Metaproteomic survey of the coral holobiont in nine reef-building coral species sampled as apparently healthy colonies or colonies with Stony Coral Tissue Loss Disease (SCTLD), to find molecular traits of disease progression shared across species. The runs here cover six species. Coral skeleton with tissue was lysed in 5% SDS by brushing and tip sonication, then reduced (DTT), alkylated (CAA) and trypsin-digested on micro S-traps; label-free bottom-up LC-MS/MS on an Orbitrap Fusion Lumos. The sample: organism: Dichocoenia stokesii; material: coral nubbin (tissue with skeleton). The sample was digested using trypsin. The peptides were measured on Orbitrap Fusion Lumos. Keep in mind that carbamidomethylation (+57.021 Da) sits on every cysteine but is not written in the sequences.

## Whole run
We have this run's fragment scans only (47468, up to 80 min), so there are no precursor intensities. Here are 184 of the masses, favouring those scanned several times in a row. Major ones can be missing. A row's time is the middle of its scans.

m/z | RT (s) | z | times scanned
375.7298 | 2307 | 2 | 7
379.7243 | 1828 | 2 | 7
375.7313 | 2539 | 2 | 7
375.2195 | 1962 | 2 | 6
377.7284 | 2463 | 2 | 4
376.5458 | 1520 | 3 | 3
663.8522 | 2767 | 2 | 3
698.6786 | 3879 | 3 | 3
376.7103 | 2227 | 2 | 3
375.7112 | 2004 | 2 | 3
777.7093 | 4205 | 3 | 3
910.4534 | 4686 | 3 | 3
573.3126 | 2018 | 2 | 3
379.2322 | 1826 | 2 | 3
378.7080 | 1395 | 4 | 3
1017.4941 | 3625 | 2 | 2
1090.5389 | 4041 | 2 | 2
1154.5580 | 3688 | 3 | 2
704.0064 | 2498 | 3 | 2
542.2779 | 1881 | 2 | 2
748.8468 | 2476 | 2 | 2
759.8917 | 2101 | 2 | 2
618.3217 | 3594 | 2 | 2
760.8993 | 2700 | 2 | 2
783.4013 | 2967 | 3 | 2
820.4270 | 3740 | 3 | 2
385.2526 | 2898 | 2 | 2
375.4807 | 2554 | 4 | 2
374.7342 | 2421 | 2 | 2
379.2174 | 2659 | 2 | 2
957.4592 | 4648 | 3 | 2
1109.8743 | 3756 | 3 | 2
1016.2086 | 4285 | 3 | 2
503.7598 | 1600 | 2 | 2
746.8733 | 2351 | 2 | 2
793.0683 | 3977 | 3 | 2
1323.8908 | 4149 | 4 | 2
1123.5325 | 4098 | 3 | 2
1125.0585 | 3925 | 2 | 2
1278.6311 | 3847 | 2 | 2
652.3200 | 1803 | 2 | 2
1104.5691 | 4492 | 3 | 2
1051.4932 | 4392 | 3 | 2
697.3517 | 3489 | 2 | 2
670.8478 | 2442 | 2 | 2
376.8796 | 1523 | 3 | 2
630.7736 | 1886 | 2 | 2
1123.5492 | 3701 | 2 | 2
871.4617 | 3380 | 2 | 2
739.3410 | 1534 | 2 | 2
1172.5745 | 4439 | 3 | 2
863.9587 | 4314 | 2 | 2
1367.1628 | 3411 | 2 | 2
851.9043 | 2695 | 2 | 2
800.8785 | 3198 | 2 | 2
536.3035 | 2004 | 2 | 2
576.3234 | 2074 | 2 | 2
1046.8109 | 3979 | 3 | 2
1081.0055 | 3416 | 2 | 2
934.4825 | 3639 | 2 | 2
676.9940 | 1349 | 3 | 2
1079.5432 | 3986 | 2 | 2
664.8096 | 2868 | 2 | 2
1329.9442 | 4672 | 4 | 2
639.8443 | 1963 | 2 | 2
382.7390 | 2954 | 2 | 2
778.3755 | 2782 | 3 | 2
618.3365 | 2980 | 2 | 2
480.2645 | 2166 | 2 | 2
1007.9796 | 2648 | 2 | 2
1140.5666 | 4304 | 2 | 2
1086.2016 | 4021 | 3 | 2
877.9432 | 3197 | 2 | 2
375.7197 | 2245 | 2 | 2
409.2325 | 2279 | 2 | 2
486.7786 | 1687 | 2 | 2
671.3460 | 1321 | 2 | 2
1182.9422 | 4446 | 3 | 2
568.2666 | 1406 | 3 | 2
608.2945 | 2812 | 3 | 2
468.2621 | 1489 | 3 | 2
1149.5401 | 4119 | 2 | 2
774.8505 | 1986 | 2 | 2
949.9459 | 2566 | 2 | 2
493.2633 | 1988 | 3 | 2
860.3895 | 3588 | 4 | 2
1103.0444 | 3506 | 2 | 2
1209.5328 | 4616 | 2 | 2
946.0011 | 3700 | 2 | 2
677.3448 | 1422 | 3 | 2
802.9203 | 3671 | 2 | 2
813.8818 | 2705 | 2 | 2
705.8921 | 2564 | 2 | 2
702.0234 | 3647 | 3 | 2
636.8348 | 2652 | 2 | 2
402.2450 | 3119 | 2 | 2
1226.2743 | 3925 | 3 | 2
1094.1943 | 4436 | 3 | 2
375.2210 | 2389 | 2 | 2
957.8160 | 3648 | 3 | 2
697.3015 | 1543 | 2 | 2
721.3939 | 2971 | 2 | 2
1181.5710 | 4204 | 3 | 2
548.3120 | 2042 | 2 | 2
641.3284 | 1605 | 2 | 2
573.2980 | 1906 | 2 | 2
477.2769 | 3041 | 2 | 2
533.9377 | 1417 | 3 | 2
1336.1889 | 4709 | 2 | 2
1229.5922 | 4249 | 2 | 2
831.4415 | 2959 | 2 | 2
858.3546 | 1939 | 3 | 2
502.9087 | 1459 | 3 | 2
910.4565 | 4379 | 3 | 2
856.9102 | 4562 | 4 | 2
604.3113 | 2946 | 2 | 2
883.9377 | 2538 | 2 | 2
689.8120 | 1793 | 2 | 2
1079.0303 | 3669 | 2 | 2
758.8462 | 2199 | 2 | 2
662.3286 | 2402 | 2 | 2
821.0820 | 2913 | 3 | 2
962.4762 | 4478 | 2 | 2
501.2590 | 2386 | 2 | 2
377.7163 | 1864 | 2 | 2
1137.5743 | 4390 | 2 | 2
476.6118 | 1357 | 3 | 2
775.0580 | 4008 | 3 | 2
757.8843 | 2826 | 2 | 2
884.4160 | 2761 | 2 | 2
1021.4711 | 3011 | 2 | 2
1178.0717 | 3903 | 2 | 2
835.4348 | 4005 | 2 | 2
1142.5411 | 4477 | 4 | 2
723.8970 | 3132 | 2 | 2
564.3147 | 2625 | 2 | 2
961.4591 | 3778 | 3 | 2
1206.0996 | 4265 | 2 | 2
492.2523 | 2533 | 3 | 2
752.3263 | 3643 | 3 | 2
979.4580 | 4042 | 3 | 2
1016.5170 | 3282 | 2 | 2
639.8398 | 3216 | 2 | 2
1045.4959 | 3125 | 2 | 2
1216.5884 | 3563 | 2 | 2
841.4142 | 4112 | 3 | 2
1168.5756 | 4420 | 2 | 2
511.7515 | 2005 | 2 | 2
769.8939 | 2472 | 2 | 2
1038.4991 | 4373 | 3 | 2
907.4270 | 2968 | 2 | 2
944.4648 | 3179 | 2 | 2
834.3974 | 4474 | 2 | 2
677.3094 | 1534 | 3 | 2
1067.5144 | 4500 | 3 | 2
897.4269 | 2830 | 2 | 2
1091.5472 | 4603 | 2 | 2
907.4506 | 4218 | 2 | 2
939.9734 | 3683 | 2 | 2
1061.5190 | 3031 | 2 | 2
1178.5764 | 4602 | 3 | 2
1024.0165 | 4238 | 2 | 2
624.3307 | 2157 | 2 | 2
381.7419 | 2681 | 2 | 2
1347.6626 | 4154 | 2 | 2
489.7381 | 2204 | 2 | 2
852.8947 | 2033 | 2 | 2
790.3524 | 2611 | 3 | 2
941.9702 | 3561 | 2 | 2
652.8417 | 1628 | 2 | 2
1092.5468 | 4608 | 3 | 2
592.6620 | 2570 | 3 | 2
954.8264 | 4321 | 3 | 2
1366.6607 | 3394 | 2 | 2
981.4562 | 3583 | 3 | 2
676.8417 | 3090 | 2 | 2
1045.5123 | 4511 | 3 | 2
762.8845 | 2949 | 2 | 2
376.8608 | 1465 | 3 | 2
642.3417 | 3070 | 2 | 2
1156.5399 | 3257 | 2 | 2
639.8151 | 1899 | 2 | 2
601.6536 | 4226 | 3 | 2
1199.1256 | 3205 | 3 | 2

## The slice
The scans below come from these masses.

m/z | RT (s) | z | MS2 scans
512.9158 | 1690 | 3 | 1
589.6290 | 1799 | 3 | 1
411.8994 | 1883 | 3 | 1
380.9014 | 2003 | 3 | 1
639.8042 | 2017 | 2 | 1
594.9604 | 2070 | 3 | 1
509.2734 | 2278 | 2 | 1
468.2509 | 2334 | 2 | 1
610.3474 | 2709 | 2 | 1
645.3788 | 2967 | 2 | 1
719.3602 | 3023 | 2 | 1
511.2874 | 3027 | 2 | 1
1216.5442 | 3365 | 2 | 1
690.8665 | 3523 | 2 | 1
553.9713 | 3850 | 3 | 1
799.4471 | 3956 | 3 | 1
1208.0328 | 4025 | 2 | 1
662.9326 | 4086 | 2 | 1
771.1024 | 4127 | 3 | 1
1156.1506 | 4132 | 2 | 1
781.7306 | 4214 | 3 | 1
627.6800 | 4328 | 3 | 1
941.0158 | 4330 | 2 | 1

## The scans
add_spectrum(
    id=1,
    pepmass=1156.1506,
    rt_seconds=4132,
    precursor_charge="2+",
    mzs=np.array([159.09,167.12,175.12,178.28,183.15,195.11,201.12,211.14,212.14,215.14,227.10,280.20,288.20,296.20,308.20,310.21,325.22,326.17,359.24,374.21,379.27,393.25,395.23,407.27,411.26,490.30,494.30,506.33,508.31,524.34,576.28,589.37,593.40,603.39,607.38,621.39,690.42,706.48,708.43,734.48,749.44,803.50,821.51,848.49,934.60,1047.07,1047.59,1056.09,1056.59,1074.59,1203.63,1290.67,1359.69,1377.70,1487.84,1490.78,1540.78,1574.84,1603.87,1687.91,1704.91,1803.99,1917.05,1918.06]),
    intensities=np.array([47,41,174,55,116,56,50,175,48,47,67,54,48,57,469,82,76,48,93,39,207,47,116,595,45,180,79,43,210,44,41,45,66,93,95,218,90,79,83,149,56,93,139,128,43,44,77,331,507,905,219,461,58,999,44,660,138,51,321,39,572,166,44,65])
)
Labelled peaks: 175.12 y1, 288.20 y2, 359.24 y3, 749.44 y6, 848.49 y7, 1074.59 y9, 1203.63 y10, 1290.67 y11, 1377.70 y12, 1490.78 y13, 1603.87 y14, 1704.91 y15, 1803.99 y16, 1917.05 y17, 1056.09 y19^2+, 201.12 b2, 395.23 b4, 508.31 b5, 607.38 b6, 708.43 b7, 821.51 b8, 934.60 b9, 1056.59 y9-H2O, 1359.69 y12-H2O, 1047.07 y19-H2O^2+, 1047.59 y19-NH3^2+, 490.30 b5-H2O, 589.37 b6-H2O, 690.42 b7-H2O, 803.50 b8-H2O, 167.12 PP-CO internal, 183.15 PL-CO internal, 195.11 PP internal, 211.14 PL internal, 215.14 TL internal, 227.10 EP internal, 308.20 PPL internal, 310.21 PLV internal, 326.17 PEV internal, 407.27 PPLV internal, 411.26 PLVT internal, 524.34 PLVTL internal, 1918.06 y17 13C
Interpretation: LSPPLVTLLSSEPEVQYVALR
Conf.: 99%

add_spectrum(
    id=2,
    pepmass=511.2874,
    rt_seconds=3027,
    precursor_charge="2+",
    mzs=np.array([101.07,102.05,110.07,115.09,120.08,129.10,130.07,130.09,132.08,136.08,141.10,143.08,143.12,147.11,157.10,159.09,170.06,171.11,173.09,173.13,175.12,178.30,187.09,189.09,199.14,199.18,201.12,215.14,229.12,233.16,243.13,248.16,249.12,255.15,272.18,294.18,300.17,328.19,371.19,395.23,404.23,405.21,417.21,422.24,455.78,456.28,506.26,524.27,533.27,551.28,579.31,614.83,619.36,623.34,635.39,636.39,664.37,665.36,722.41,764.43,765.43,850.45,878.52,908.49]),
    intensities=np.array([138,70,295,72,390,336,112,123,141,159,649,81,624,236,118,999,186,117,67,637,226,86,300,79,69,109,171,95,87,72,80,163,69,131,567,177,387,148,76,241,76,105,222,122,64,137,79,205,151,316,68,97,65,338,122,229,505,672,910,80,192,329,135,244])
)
Labelled peaks: 147.11 y1, 248.16 y2, 395.23 y3, 524.27 y4, 623.34 y5, 722.41 y6, 908.49 y7, 300.17 b2, 129.10 y1-H2O, 130.09 y1-NH3, 506.26 y4-H2O, 272.18 a2, 328.19 VVE internal, 102.05 imm(E), 120.08 imm(F), 159.09 imm(W)
Interpretation: LWVVEFTK
Conf.: 90%

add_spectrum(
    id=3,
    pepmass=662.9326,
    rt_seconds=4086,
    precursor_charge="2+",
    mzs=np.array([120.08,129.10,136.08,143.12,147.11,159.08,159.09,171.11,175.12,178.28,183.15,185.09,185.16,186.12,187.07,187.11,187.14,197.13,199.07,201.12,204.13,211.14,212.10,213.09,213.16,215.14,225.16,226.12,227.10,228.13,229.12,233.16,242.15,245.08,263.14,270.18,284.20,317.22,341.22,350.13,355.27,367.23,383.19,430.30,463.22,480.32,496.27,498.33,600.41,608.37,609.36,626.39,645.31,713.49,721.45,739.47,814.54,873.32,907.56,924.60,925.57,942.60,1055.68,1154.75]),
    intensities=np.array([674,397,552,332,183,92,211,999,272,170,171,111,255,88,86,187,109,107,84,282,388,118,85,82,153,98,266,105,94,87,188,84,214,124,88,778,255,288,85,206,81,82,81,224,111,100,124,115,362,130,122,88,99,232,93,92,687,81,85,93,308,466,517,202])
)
Labelled peaks: 147.11 y1, 204.13 y2, 317.22 y3, 430.30 y4, 600.41 y6, 713.49 y7, 814.54 y8, 942.60 y9, 1055.68 y10, 1154.75 y11, 171.11 b2, 270.18 b3, 129.10 y1-H2O, 186.12 y2-H2O, 187.11 y2-NH3, 925.57 y9-NH3, 143.12 a2, 185.16 VL-CO internal, 187.14 TL-CO internal, 197.13 TL-H2O internal, 213.16 VL internal, 215.14 TL internal, 242.15 LQ internal, 284.20 AVL internal, 341.22 VLQ internal
Interpretation: VAVLQTLGLLLGK
Conf.: 99%

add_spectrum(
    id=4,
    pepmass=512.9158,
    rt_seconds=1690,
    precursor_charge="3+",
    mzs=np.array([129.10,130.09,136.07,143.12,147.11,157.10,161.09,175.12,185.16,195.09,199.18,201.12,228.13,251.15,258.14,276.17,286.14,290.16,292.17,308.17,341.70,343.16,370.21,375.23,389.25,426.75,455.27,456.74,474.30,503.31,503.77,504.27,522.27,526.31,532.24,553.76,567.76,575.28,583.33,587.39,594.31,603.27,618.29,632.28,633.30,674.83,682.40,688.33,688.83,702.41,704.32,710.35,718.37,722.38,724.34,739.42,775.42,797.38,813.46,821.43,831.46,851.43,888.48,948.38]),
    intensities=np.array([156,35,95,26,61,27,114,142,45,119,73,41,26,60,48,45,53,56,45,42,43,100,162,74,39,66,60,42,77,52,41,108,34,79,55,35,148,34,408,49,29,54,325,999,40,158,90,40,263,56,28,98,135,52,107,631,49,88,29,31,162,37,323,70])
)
Labelled peaks: no assignments
Interpretation: not identified

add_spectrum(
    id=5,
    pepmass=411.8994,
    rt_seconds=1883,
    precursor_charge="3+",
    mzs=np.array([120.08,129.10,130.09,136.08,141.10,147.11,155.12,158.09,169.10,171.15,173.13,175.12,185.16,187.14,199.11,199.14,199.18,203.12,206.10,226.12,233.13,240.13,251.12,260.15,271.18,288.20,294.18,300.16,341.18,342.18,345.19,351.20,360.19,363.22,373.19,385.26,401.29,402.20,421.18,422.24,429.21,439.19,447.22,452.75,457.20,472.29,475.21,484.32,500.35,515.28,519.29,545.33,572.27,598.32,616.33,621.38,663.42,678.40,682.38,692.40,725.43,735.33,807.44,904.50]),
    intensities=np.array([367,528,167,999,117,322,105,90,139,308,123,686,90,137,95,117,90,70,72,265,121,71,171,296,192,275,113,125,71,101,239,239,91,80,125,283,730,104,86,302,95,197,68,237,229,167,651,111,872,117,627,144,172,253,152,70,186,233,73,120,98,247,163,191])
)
Labelled peaks: 147.11 y1, 294.18 y2, 351.20 y3, 422.24 y4, 519.29 y5, 260.15 y5^2+, 402.20 b4, 515.28 b5, 616.33 b6, 129.10 y1-H2O, 130.09 y1-NH3, 240.13 b2-H2O, 598.32 b6-H2O, 300.16 b6-NH3^2+, 226.12 PAG internal, 373.19 PAGF internal, 120.08 imm(F)
Interpretation: KEGSITVPAGFK
Conf.: 99%

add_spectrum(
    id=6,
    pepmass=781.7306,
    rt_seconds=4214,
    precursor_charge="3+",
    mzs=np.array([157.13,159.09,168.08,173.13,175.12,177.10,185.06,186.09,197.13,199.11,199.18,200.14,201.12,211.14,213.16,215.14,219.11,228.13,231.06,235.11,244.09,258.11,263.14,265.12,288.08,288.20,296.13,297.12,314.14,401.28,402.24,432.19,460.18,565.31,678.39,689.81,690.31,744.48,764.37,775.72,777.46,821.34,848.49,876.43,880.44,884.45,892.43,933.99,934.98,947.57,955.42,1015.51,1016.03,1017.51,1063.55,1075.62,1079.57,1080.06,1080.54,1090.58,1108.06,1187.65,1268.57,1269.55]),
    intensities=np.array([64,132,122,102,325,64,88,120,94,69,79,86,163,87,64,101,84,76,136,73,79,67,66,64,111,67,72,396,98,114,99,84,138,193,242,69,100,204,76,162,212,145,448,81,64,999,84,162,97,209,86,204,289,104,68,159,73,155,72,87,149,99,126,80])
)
Labelled peaks: 175.12 y1, 402.24 y4, 565.31 y5, 678.39 y6, 777.46 y7, 848.49 y8, 947.57 y9, 1075.62 y10, 884.45 y16^2+, 933.99 y17^2+, 1015.51 y18^2+, 1079.57 y19^2+, 1108.06 y20^2+, 186.09 b2, 314.14 b3, 1268.57 b11, 168.08 b2-H2O, 296.13 b3-H2O, 297.12 b3-NH3, 460.18 b4-NH3, 775.72 precursor-H2O^3+, 197.13 VP internal, 200.14 QV-CO internal, 213.16 VI internal, 228.13 QV internal, 235.11 YA internal, 263.14 YV internal, 1080.06 y19^2+ 13C
Interpretation: QGQYVPMEIAEQVAVIYAGVR and a sodium ion in place of a proton (+21.982 Da), position not fixed by the fragments
Conf.: 90%

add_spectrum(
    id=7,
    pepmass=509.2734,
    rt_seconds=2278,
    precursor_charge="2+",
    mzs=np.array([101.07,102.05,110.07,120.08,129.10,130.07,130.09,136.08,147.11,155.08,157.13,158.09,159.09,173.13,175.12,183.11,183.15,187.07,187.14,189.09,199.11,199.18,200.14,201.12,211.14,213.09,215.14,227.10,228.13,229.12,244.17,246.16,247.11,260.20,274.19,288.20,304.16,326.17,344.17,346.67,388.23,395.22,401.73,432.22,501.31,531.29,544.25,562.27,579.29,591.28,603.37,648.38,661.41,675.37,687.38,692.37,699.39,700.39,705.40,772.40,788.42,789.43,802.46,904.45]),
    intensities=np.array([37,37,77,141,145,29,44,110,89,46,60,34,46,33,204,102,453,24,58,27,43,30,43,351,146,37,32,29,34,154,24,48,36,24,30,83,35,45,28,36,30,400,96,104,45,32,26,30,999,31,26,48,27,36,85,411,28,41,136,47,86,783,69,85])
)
Labelled peaks: 175.12 y1, 304.16 y2, 432.22 y3, 579.29 y4, 692.37 y5, 789.43 y6, 395.22 y6^2+, 904.45 y7, 229.12 b2, 326.17 b3, 158.09 y1-NH3, 562.27 y4-NH3, 772.40 y6-NH3, 201.12 a2, 183.15 PI-CO internal, 211.14 PI internal, 213.09 DP internal, 101.07 imm(Q), 102.05 imm(E), 120.08 imm(F)
Interpretation: IDPIFQER
Conf.: 99%

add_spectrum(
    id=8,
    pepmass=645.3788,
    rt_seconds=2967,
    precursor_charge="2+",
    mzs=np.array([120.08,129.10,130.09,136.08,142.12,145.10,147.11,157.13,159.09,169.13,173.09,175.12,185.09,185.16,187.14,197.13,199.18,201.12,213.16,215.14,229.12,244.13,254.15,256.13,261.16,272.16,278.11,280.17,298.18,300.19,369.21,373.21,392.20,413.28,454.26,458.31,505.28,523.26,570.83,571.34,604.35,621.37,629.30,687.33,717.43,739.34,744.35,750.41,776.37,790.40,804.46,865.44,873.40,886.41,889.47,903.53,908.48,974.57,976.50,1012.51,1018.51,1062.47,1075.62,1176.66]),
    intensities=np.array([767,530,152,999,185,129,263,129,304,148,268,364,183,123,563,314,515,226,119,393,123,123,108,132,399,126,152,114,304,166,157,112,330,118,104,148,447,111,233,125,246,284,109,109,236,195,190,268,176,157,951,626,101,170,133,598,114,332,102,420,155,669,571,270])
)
Labelled peaks: 147.11 y1, 261.16 y2, 392.20 y3, 505.28 y4, 604.35 y5, 717.43 y6, 804.46 y7, 903.53 y8, 974.57 y9, 1075.62 y10, 1176.66 y11, 215.14 b2, 129.10 y1-H2O, 130.09 y1-NH3, 244.13 y2-NH3, 197.13 b2-H2O, 298.18 b3-H2O, 369.21 b4-H2O, 187.14 a2, 300.19 VSL internal, 373.21 TTAV internal, 413.28 SLVL internal
Interpretation: ITTAVSLVLMNK
Conf.: 99%
Likely co-fragmented peptide: GGYFDEYGIIR [z=2] - 175.12 y1, 278.11 b3, 458.31 y4, 621.37 y5, 750.41 y6, 865.44 y7, 1012.51 y8

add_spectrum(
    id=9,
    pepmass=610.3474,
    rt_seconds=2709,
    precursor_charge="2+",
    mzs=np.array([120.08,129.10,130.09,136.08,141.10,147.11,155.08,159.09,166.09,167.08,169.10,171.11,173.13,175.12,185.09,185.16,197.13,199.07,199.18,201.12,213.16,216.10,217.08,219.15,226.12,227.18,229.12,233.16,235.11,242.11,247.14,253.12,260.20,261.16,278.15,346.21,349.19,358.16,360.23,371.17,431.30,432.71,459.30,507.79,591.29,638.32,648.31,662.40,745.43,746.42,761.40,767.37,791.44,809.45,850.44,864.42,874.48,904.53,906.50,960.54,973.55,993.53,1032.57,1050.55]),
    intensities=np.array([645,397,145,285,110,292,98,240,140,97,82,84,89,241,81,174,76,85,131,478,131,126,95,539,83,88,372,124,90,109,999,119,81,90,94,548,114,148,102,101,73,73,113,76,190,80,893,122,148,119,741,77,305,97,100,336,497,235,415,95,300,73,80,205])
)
Labelled peaks: 147.11 y1, 278.15 y2, 349.19 y3, 591.29 y7, 648.31 y8, 761.40 y9, 874.48 y10, 973.55 y11, 247.14 b2, 346.21 b3, 459.30 b4, 129.10 y1-H2O, 130.09 y1-NH3, 219.15 a2, 431.30 a4, 171.11 IG internal, 185.16 VI-CO internal, 199.18 II-CO internal, 213.16 VI internal, 227.18 II internal, 360.23 FVI internal, 120.08 imm(F)
Interpretation: VFVIIGGGGAAMK
Conf.: 99%

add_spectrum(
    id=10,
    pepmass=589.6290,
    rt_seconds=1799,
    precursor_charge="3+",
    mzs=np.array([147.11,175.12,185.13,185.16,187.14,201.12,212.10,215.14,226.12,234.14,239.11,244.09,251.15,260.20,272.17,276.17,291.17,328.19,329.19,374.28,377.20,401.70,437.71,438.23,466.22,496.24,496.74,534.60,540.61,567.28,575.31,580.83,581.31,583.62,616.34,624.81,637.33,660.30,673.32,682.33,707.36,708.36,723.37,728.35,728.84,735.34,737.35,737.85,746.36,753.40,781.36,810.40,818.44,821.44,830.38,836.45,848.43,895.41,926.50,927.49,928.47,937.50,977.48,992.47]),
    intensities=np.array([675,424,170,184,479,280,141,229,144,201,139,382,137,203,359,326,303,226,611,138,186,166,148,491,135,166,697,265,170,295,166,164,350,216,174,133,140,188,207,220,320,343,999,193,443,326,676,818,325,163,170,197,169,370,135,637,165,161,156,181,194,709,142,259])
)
Labelled peaks: 147.11 y1, 234.14 y2, 291.17 y3, 438.23 y4, 567.28 y5, 723.37 y7, 836.45 y8, 937.50 y9, 624.81 y12^2+, 682.33 y13^2+, 746.36 y14^2+, 810.40 y15^2+, 276.17 b2, 830.38 b7, 466.22 b8^2+, 818.44 y8-H2O, 673.32 y13-H2O^2+, 737.35 y14-H2O^2+, 737.85 y14-NH3^2+, 583.62 precursor-H2O^3+, 187.14 TI-CO internal, 215.14 TI internal, 239.11 HT internal, 244.09 QD internal
Interpretation: FKQDSSHTIGVEFGSK
Conf.: 99%

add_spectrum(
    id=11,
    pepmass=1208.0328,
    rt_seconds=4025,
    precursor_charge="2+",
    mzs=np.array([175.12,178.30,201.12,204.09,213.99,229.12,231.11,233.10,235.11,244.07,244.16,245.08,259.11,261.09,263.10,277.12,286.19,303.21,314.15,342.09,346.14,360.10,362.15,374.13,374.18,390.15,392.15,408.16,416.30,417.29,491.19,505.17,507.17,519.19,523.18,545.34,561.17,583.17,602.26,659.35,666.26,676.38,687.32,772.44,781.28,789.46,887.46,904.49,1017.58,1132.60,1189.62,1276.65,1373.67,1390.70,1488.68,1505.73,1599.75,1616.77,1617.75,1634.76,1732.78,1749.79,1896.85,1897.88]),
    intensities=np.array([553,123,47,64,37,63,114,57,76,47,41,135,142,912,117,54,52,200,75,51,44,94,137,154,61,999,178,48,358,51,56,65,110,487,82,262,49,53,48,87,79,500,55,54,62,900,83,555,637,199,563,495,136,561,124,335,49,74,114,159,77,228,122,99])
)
Labelled peaks: 175.12 y1, 303.21 y2, 416.30 y3, 545.34 y4, 676.38 y5, 789.46 y6, 904.49 y7, 1017.58 y8, 1132.60 y9, 1189.62 y10, 1276.65 y11, 1390.70 y12, 1505.73 y13, 1634.76 y14, 1749.79 y15, 1896.85 y16, 259.11 b2, 390.15 b3, 519.19 b4, 666.26 b5, 781.28 b6, 286.19 y2-NH3, 659.35 y5-NH3, 772.44 y6-NH3, 887.46 y7-NH3, 1373.67 y12-NH3, 1488.68 y13-NH3, 1616.77 y14-H2O, 1617.75 y14-NH3, 1732.78 y15-NH3, 231.11 a2, 362.15 a3, 491.19 a4, 201.12 DI-CO internal, 229.12 DI internal, 233.10 ME-CO internal, 235.11 FD-CO internal, 245.08 DE internal, 261.09 ME internal, 263.10 FD internal, 277.12 EF internal, 342.09 DED-H2O internal, 360.10 DED internal, 374.13 DNSG internal, 392.15 EFD internal, 408.16 FME internal, 507.17 FDED internal, 523.18 MEFD internal
Interpretation: (-17.03)-QFMEFDEDNSGDIDIMELKR
Conf.: 99%

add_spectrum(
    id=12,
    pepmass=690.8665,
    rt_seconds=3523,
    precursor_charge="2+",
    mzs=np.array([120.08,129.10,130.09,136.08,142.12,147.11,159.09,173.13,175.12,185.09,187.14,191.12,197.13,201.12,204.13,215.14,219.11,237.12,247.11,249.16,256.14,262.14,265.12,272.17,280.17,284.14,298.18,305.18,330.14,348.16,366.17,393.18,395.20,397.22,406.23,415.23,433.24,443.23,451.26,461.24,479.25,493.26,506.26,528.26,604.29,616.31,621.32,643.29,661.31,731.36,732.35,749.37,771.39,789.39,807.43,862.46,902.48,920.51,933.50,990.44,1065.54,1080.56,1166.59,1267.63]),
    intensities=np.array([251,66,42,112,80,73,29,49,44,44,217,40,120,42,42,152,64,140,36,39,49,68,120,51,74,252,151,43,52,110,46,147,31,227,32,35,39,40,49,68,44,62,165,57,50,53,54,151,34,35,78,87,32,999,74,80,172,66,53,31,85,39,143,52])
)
Labelled peaks: 147.11 y1, 262.14 y2, 393.18 y3, 506.26 y4, 789.39 y6, 395.20 y6^2+, 902.48 y7, 1065.54 y8, 1166.59 y9, 1267.63 y10, 215.14 b2, 479.25 b4, 129.10 y1-H2O, 130.09 y1-NH3, 771.39 y6-H2O, 443.23 y7-NH3^2+, 197.13 b2-H2O, 298.18 b3-H2O, 461.24 b4-H2O, 187.14 a2, 451.26 a4, 237.12 TY-CO internal, 247.11 TY-H2O internal, 256.14 PW-CO internal, 265.12 TY internal, 284.14 PW internal, 348.16 TTY-H2O internal, 366.17 TTY internal, 397.22 LPW internal, 528.26 PWIM internal, 643.29 PWIMD internal, 136.08 imm(Y), 159.09 imm(W)
Interpretation: ITTYLPWIMDK
Conf.: 99%

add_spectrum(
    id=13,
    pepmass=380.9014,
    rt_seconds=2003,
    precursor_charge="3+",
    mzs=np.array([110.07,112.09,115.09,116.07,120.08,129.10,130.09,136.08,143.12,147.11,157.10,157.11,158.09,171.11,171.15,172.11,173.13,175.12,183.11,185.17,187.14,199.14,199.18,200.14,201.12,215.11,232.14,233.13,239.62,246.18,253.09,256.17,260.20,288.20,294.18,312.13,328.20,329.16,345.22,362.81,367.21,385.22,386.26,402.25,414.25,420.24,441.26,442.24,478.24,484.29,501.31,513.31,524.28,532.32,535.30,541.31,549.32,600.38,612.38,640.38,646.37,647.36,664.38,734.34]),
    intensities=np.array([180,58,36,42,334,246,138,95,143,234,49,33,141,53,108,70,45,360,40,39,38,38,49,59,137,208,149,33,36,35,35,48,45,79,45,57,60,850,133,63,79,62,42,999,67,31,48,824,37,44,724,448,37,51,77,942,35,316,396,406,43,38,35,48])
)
Labelled peaks: 175.12 y1, 232.14 y2, 345.22 y3, 402.25 y4, 501.31 y5, 600.38 y6, 329.16 b3, 442.24 b4, 541.31 b5, 640.38 b6, 157.11 y1-H2O, 158.09 y1-NH3, 215.11 y2-NH3, 328.20 y3-NH3, 385.22 y4-NH3, 484.29 y5-NH3, 312.13 b3-NH3, 524.28 b5-NH3, 414.25 a4, 513.31 a5, 612.38 a6, 129.10 VG-CO internal, 143.12 GI-CO internal, 157.10 VG internal, 171.11 GI internal, 171.15 VV-CO internal, 199.14 VV internal, 256.17 VVG internal, 112.09 imm(R-NH3)
Interpretation: RGDIVVVGIGR
Conf.: 99%

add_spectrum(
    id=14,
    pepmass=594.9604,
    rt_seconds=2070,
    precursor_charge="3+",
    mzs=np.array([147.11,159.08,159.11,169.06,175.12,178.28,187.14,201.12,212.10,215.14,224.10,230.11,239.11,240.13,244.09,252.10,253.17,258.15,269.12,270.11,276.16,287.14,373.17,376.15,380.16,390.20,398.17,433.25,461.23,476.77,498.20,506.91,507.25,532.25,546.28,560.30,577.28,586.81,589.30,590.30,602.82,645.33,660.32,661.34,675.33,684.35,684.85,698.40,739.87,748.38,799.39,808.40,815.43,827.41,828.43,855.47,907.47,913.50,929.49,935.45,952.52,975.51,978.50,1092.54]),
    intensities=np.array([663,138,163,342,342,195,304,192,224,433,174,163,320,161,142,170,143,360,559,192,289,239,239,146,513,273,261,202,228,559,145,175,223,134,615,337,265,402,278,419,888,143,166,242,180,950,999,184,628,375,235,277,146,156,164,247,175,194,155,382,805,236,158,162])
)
Labelled peaks: 147.11 y1, 276.16 y2, 390.20 y3, 461.23 y4, 560.30 y5, 675.33 y6, 935.45 y8, 546.28 y9^2+, 602.82 y10^2+, 684.35 y11^2+, 748.38 y12^2+, 827.41 y14^2+, 258.15 y2-H2O, 373.17 y3-NH3, 739.87 y12-NH3^2+, 169.06 b2-H2O, 270.11 b3-H2O, 398.17 b4-H2O, 159.08 a2, 269.12 GTQ-H2O internal, 287.14 GTQ internal, 376.15 PYD internal, 433.25 YLR internal, 684.85 y11^2+ 13C
Interpretation: EGTQYLRPYDVANEK
Conf.: 99%

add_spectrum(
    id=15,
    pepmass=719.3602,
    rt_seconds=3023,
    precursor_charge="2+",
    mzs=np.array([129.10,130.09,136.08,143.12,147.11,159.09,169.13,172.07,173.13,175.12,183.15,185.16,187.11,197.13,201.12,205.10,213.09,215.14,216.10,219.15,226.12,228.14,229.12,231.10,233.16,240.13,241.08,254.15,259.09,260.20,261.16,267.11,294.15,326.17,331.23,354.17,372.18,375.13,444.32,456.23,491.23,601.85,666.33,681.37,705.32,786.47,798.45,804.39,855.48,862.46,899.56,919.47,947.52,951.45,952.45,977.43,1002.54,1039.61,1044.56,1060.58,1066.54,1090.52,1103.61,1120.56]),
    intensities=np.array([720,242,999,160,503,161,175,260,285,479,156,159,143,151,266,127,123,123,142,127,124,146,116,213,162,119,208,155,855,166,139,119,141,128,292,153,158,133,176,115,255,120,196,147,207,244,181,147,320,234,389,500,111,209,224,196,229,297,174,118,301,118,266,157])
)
Labelled peaks: 147.11 y1, 294.15 y2, 666.33 y5, 862.46 y7, 919.47 y8, 1066.54 y9, 259.09 b2, 372.18 b3, 129.10 y1-H2O, 130.09 y1-NH3, 798.45 y7-CH4SO, 855.48 y8-CH4SO, 1002.54 y9-CH4SO, 241.08 b2-H2O, 354.17 b3-H2O, 231.10 a2, 254.15 GPV internal, 456.23 PVMQ internal
Interpretation: EEIFGPVMQIM(+15.99)K
Conf.: 90%
Also possible: EEIFGPVM(+15.99)QIMK [5%]
The fragments leave the site open.

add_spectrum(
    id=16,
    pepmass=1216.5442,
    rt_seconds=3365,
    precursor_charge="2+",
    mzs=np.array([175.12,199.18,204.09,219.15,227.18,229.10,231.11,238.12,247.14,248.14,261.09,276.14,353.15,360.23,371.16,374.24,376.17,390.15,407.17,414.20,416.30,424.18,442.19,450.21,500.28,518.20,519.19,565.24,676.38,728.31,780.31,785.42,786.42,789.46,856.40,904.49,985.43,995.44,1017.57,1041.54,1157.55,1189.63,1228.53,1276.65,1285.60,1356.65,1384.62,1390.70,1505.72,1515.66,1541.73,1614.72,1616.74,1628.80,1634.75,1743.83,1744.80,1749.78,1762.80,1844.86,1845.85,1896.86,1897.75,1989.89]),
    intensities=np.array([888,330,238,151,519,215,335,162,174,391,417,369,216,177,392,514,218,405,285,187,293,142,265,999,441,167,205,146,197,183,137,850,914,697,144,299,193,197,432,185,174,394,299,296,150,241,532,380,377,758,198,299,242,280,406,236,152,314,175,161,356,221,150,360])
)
Against scan 11, this peptide measures about 17.02 Da heavier. Recurring here: that scan's y8, y10, y11, y12, y13, y14, y15 and y16. Moved by the same mass: that scan's b2 to 276.14, b3 to 407.17.
Labelled peaks: 175.12 y1, 416.30 y3, 676.38 y5, 789.46 y6, 904.49 y7, 1017.57 y8, 1189.63 y10, 1276.65 y11, 1390.70 y12, 1505.72 y13, 1634.75 y14, 1749.78 y15, 1896.86 y16, 276.14 b2, 407.17 b3, 1616.74 y14-H2O, 390.15 b3-NH3, 518.20 b4-H2O, 519.19 b4-NH3, 780.31 b6-H2O, 248.14 a2
Interpretation: QFMEFDEDNSGDIDIMELKR
Conf.: 99%

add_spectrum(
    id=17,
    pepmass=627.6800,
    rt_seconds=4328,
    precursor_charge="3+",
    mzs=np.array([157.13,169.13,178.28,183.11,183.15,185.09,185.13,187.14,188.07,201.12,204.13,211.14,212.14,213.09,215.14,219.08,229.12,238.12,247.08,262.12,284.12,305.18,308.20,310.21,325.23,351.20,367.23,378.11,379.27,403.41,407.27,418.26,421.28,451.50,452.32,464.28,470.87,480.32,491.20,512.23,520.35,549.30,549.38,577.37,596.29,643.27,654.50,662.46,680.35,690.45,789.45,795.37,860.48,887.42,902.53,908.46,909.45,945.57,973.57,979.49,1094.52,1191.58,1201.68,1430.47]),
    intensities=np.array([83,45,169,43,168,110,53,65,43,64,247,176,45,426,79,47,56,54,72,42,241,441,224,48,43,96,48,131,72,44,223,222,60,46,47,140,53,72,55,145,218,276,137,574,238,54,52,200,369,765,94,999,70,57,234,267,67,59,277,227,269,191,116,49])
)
Labelled peaks: 204.13 y2, 305.18 y3, 418.26 y4, 549.30 y5, 680.35 y6, 795.37 y7, 908.46 y8, 979.49 y9, 1094.52 y10, 1191.58 y11, 596.29 y11^2+, 211.14 b2, 308.20 b3, 421.28 b4, 520.35 b5, 577.37 b6, 690.45 b7, 902.53 b9, 973.57 b10, 1201.68 b12, 201.12 y4-NH3^2+, 183.15 a2, 662.46 a7, 157.13 AL-CO internal, 185.09 PD-CO internal, 185.13 AL internal, 187.14 LT-CO internal, 213.09 PD internal, 215.14 LT internal, 219.08 DM-CO internal, 229.12 LD internal, 247.08 DM internal, 284.12 PDA internal, 310.21 PLV internal, 367.23 PLVG internal, 378.11 DMM internal, 407.27 PPLV internal, 464.28 PPLVG internal, 480.32 PLVGL internal, 491.20 LDMM internal, 512.23 PDALD internal
Interpretation: LPPLVGLPDALDMMLTGK
Conf.: 98%

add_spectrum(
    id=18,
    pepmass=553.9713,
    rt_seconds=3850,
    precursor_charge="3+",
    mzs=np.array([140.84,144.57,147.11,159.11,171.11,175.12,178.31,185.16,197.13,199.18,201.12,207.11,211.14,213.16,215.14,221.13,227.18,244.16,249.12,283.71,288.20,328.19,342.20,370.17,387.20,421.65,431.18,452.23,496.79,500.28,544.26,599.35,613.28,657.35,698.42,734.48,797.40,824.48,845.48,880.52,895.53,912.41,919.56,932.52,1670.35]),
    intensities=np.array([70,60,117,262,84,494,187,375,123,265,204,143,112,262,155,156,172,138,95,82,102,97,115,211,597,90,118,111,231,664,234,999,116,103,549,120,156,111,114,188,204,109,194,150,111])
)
Labelled peaks: 175.12 y1, 387.20 y3, 500.28 y4, 599.35 y5, 698.42 y6, 845.48 y7, 932.52 y8, 215.14 b2, 544.26 b5, 657.35 b6, 370.17 y3-NH3, 197.13 b2-H2O, 797.40 b8-H2O, 185.16 VI-CO internal, 211.14 LP internal, 213.16 VI internal, 328.19 DVI internal, 431.18 TDDV internal
Interpretation: ITDDVIASFVVLPN(+0.98)R
Conf.: 98%

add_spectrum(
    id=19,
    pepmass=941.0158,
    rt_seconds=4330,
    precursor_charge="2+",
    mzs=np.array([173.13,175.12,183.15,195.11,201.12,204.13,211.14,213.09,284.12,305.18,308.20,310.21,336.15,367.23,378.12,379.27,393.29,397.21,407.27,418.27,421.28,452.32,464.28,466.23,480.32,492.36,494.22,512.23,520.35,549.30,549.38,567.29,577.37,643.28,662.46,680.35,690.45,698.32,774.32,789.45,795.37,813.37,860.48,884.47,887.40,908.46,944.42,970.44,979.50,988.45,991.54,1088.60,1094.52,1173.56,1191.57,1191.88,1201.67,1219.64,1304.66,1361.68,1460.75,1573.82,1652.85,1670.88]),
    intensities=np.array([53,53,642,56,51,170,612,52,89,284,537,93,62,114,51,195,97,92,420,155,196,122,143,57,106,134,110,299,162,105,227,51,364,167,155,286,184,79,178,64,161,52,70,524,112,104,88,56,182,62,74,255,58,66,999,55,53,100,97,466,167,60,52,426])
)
The same neutral mass as scan 17, in a different charge state and at about the same time. Recurring here: scan 17's y4, y5, y6, y7, y8, y9, y10 and y11.
Labelled peaks: 204.13 y2, 305.18 y3, 418.27 y4, 549.30 y5, 680.35 y6, 795.37 y7, 908.46 y8, 979.50 y9, 1094.52 y10, 1191.57 y11, 1304.66 y12, 1361.68 y13, 1460.75 y14, 1573.82 y15, 1670.88 y16, 884.47 y17^2+, 211.14 b2, 308.20 b3, 421.28 b4, 520.35 b5, 577.37 b6, 690.45 b7, 1173.56 y11-H2O, 183.15 a2, 393.29 a4, 492.36 a5, 549.38 a6, 662.46 a7, 195.11 PP internal, 213.09 PD internal, 284.12 PDA internal, 310.21 PLV internal, 367.23 PLVG internal, 378.12 DMM internal, 397.21 LPDA internal, 407.27 PPLV internal, 464.28 PPLVG internal, 480.32 PLVGL internal, 512.23 PDALD internal, 643.28 PDALDM internal
Interpretation: LPPLVGLPDALDMMLTGK
Conf.: 99%

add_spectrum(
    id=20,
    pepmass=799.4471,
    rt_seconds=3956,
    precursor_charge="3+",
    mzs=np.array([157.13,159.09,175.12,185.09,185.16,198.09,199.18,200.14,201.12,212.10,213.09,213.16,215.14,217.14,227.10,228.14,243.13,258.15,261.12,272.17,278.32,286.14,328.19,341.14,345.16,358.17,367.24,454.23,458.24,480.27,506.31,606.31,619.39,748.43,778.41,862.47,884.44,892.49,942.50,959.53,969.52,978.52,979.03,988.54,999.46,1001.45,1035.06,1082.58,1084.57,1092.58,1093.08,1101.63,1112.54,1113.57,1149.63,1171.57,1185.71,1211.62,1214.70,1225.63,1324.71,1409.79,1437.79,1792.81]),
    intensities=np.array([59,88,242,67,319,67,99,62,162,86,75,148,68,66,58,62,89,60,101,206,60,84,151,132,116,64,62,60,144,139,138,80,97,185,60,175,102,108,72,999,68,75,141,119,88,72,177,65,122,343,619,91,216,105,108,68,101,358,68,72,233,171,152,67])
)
Labelled peaks: 175.12 y1, 506.31 y4, 619.39 y5, 748.43 y6, 862.47 y7, 959.53 y8, 480.27 y8^2+, 978.52 y16^2+, 1035.06 y17^2+, 1092.58 y18^2+, 213.16 b2, 328.19 b3, 1082.58 b9, 1211.62 b10, 606.31 b10^2+, 1324.71 b11, 1437.79 b12, 942.50 y8-NH3, 185.16 a2, 1409.79 a12, 212.10 PN internal, 215.14 LE-CO internal, 243.13 LE internal, 341.14 PNE internal, 454.23 LPNE internal, 1093.08 y18^2+ 13C
Interpretation: VLDLEENRLELLPNEIAFLR
Conf.: 99%

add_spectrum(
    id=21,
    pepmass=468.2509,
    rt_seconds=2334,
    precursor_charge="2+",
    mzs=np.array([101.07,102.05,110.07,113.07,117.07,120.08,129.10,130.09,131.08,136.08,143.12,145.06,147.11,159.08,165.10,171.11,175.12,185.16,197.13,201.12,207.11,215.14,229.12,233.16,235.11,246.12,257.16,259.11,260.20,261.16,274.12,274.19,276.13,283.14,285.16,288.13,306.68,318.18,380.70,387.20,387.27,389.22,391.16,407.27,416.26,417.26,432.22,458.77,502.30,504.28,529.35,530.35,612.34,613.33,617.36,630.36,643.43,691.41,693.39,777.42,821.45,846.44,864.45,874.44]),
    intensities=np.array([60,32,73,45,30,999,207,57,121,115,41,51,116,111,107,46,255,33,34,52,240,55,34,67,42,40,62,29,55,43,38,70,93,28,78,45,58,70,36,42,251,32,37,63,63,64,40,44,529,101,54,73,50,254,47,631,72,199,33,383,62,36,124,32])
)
Labelled peaks: 175.12 y1, 274.19 y2, 387.27 y3, 502.30 y4, 630.36 y5, 777.42 y6, 389.22 y6^2+, 864.45 y7, 159.08 b2, 257.16 y2-NH3, 612.34 y5-H2O, 613.33 y5-NH3, 306.68 y5-H2O^2+, 380.70 y6-NH3^2+, 846.44 y7-H2O, 288.13 b3-H2O, 131.08 a2, 201.12 DL-CO internal, 207.11 SF-CO internal, 229.12 DL internal, 235.11 SF internal, 276.13 FQ internal, 391.16 FQD internal, 101.07 imm(Q), 120.08 imm(F)
Interpretation: ASFQDLVR
Conf.: 99%

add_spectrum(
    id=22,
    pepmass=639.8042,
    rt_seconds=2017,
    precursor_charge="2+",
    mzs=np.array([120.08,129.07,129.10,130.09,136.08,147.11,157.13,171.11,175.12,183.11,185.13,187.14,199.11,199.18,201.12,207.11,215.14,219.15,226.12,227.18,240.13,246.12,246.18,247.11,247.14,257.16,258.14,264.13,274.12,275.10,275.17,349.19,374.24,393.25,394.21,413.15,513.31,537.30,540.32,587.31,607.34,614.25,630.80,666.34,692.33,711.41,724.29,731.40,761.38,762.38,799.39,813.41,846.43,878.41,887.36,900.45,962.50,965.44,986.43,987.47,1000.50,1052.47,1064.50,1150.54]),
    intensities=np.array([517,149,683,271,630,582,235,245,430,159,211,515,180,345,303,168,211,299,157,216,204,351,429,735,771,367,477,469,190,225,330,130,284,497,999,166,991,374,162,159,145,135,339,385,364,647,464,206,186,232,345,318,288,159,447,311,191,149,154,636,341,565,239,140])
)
Labelled peaks: 147.11 y1, 275.17 y2, 374.24 y3, 537.30 y4, 666.34 y5, 813.41 y6, 900.45 y7, 987.47 y8, 1150.54 y9, 129.10 y1-H2O, 130.09 y1-NH3, 257.16 y2-H2O, 258.14 y2-NH3, 274.12 b2-H2O, 275.10 b2-NH3, 724.29 b6-H2O, 887.36 b7-H2O, 986.43 b8-H2O, 264.13 a2, 630.80 precursor-H2O^2+, 120.08 imm(F), 136.08 imm(Y)
Interpretation: QYSSFEYVQK
Conf.: 99%

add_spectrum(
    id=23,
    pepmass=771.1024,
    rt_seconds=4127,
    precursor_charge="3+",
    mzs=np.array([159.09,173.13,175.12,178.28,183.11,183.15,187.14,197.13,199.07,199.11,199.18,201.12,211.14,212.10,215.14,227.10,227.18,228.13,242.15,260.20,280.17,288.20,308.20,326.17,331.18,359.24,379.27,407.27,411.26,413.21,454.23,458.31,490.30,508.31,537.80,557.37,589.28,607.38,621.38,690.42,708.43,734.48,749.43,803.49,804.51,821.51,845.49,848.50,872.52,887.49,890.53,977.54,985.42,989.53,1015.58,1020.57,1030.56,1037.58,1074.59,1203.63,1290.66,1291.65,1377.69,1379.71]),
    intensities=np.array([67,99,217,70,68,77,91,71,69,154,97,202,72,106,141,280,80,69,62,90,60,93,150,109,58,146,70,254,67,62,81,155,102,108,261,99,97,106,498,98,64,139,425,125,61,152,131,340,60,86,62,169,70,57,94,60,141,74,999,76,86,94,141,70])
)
Same neutral mass as scan 1, in a different charge state and at about the same time. The peaks in common include that scan's y1, y2, y3, y6, y7, y9, y10 and y11.
Labelled peaks: 175.12 y1, 288.20 y2, 359.24 y3, 458.31 y4, 749.43 y6, 848.50 y7, 977.54 y8, 1074.59 y9, 537.80 y9^2+, 1203.63 y10, 1290.66 y11, 201.12 b2, 508.31 b5, 607.38 b6, 708.43 b7, 821.51 b8, 183.11 b2-H2O, 280.17 b3-H2O, 490.30 b5-H2O, 690.42 b7-H2O, 803.49 b8-H2O, 173.13 a2, 183.15 PL-CO internal, 187.14 TL-CO internal, 197.13 TL-H2O internal, 199.11 EP-CO internal, 199.18 LL-CO internal, 211.14 PL internal, 215.14 TL internal, 227.10 EP internal, 227.18 LL internal, 228.13 VQ internal, 308.20 PPL internal, 326.17 PEV internal, 407.27 PPLV internal, 411.26 PLVT internal, 454.23 PEVQ internal, 1291.65 y11 13C
Interpretation: LSPPLVTLLSSEPEVQYVALR
Conf.: 99%

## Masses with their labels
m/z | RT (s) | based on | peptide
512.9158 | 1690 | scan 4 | not assigned
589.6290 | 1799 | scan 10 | FKQDSSHTIGVEFGSK
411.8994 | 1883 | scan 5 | KEGSITVPAGFK
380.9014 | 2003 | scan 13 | RGDIVVVGIGR
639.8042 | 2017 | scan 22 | QYSSFEYVQK
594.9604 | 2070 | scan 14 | EGTQYLRPYDVANEK
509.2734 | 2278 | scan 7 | IDPIFQER
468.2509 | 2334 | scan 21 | ASFQDLVR
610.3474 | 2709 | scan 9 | VFVIIGGGGAAMK
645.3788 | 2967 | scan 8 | ITTAVSLVLMNK
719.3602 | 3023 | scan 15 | EEIFGPVMQIM(+15.99)K (site uncertain)
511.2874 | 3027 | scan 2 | LWVVEFTK
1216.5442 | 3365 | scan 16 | QFMEFDEDNSGDIDIMELKR
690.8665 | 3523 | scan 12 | ITTYLPWIMDK
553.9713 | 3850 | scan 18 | ITDDVIASFVVLPN(+0.98)R
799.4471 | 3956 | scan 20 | VLDLEENRLELLPNEIAFLR
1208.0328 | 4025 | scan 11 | (-17.03)-QFMEFDEDNSGDIDIMELKR
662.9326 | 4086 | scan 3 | VAVLQTLGLLLGK
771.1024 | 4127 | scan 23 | LSPPLVTLLSSEPEVQYVALR
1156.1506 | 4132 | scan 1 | LSPPLVTLLSSEPEVQYVALR
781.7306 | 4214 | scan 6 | QGQYVPMEIAEQVAVIYAGVR + a sodium ion in place of a proton (+21.982 Da) (site open)
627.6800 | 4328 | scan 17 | LPPLVGLPDALDMMLTGK
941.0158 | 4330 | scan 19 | LPPLVGLPDALDMMLTGK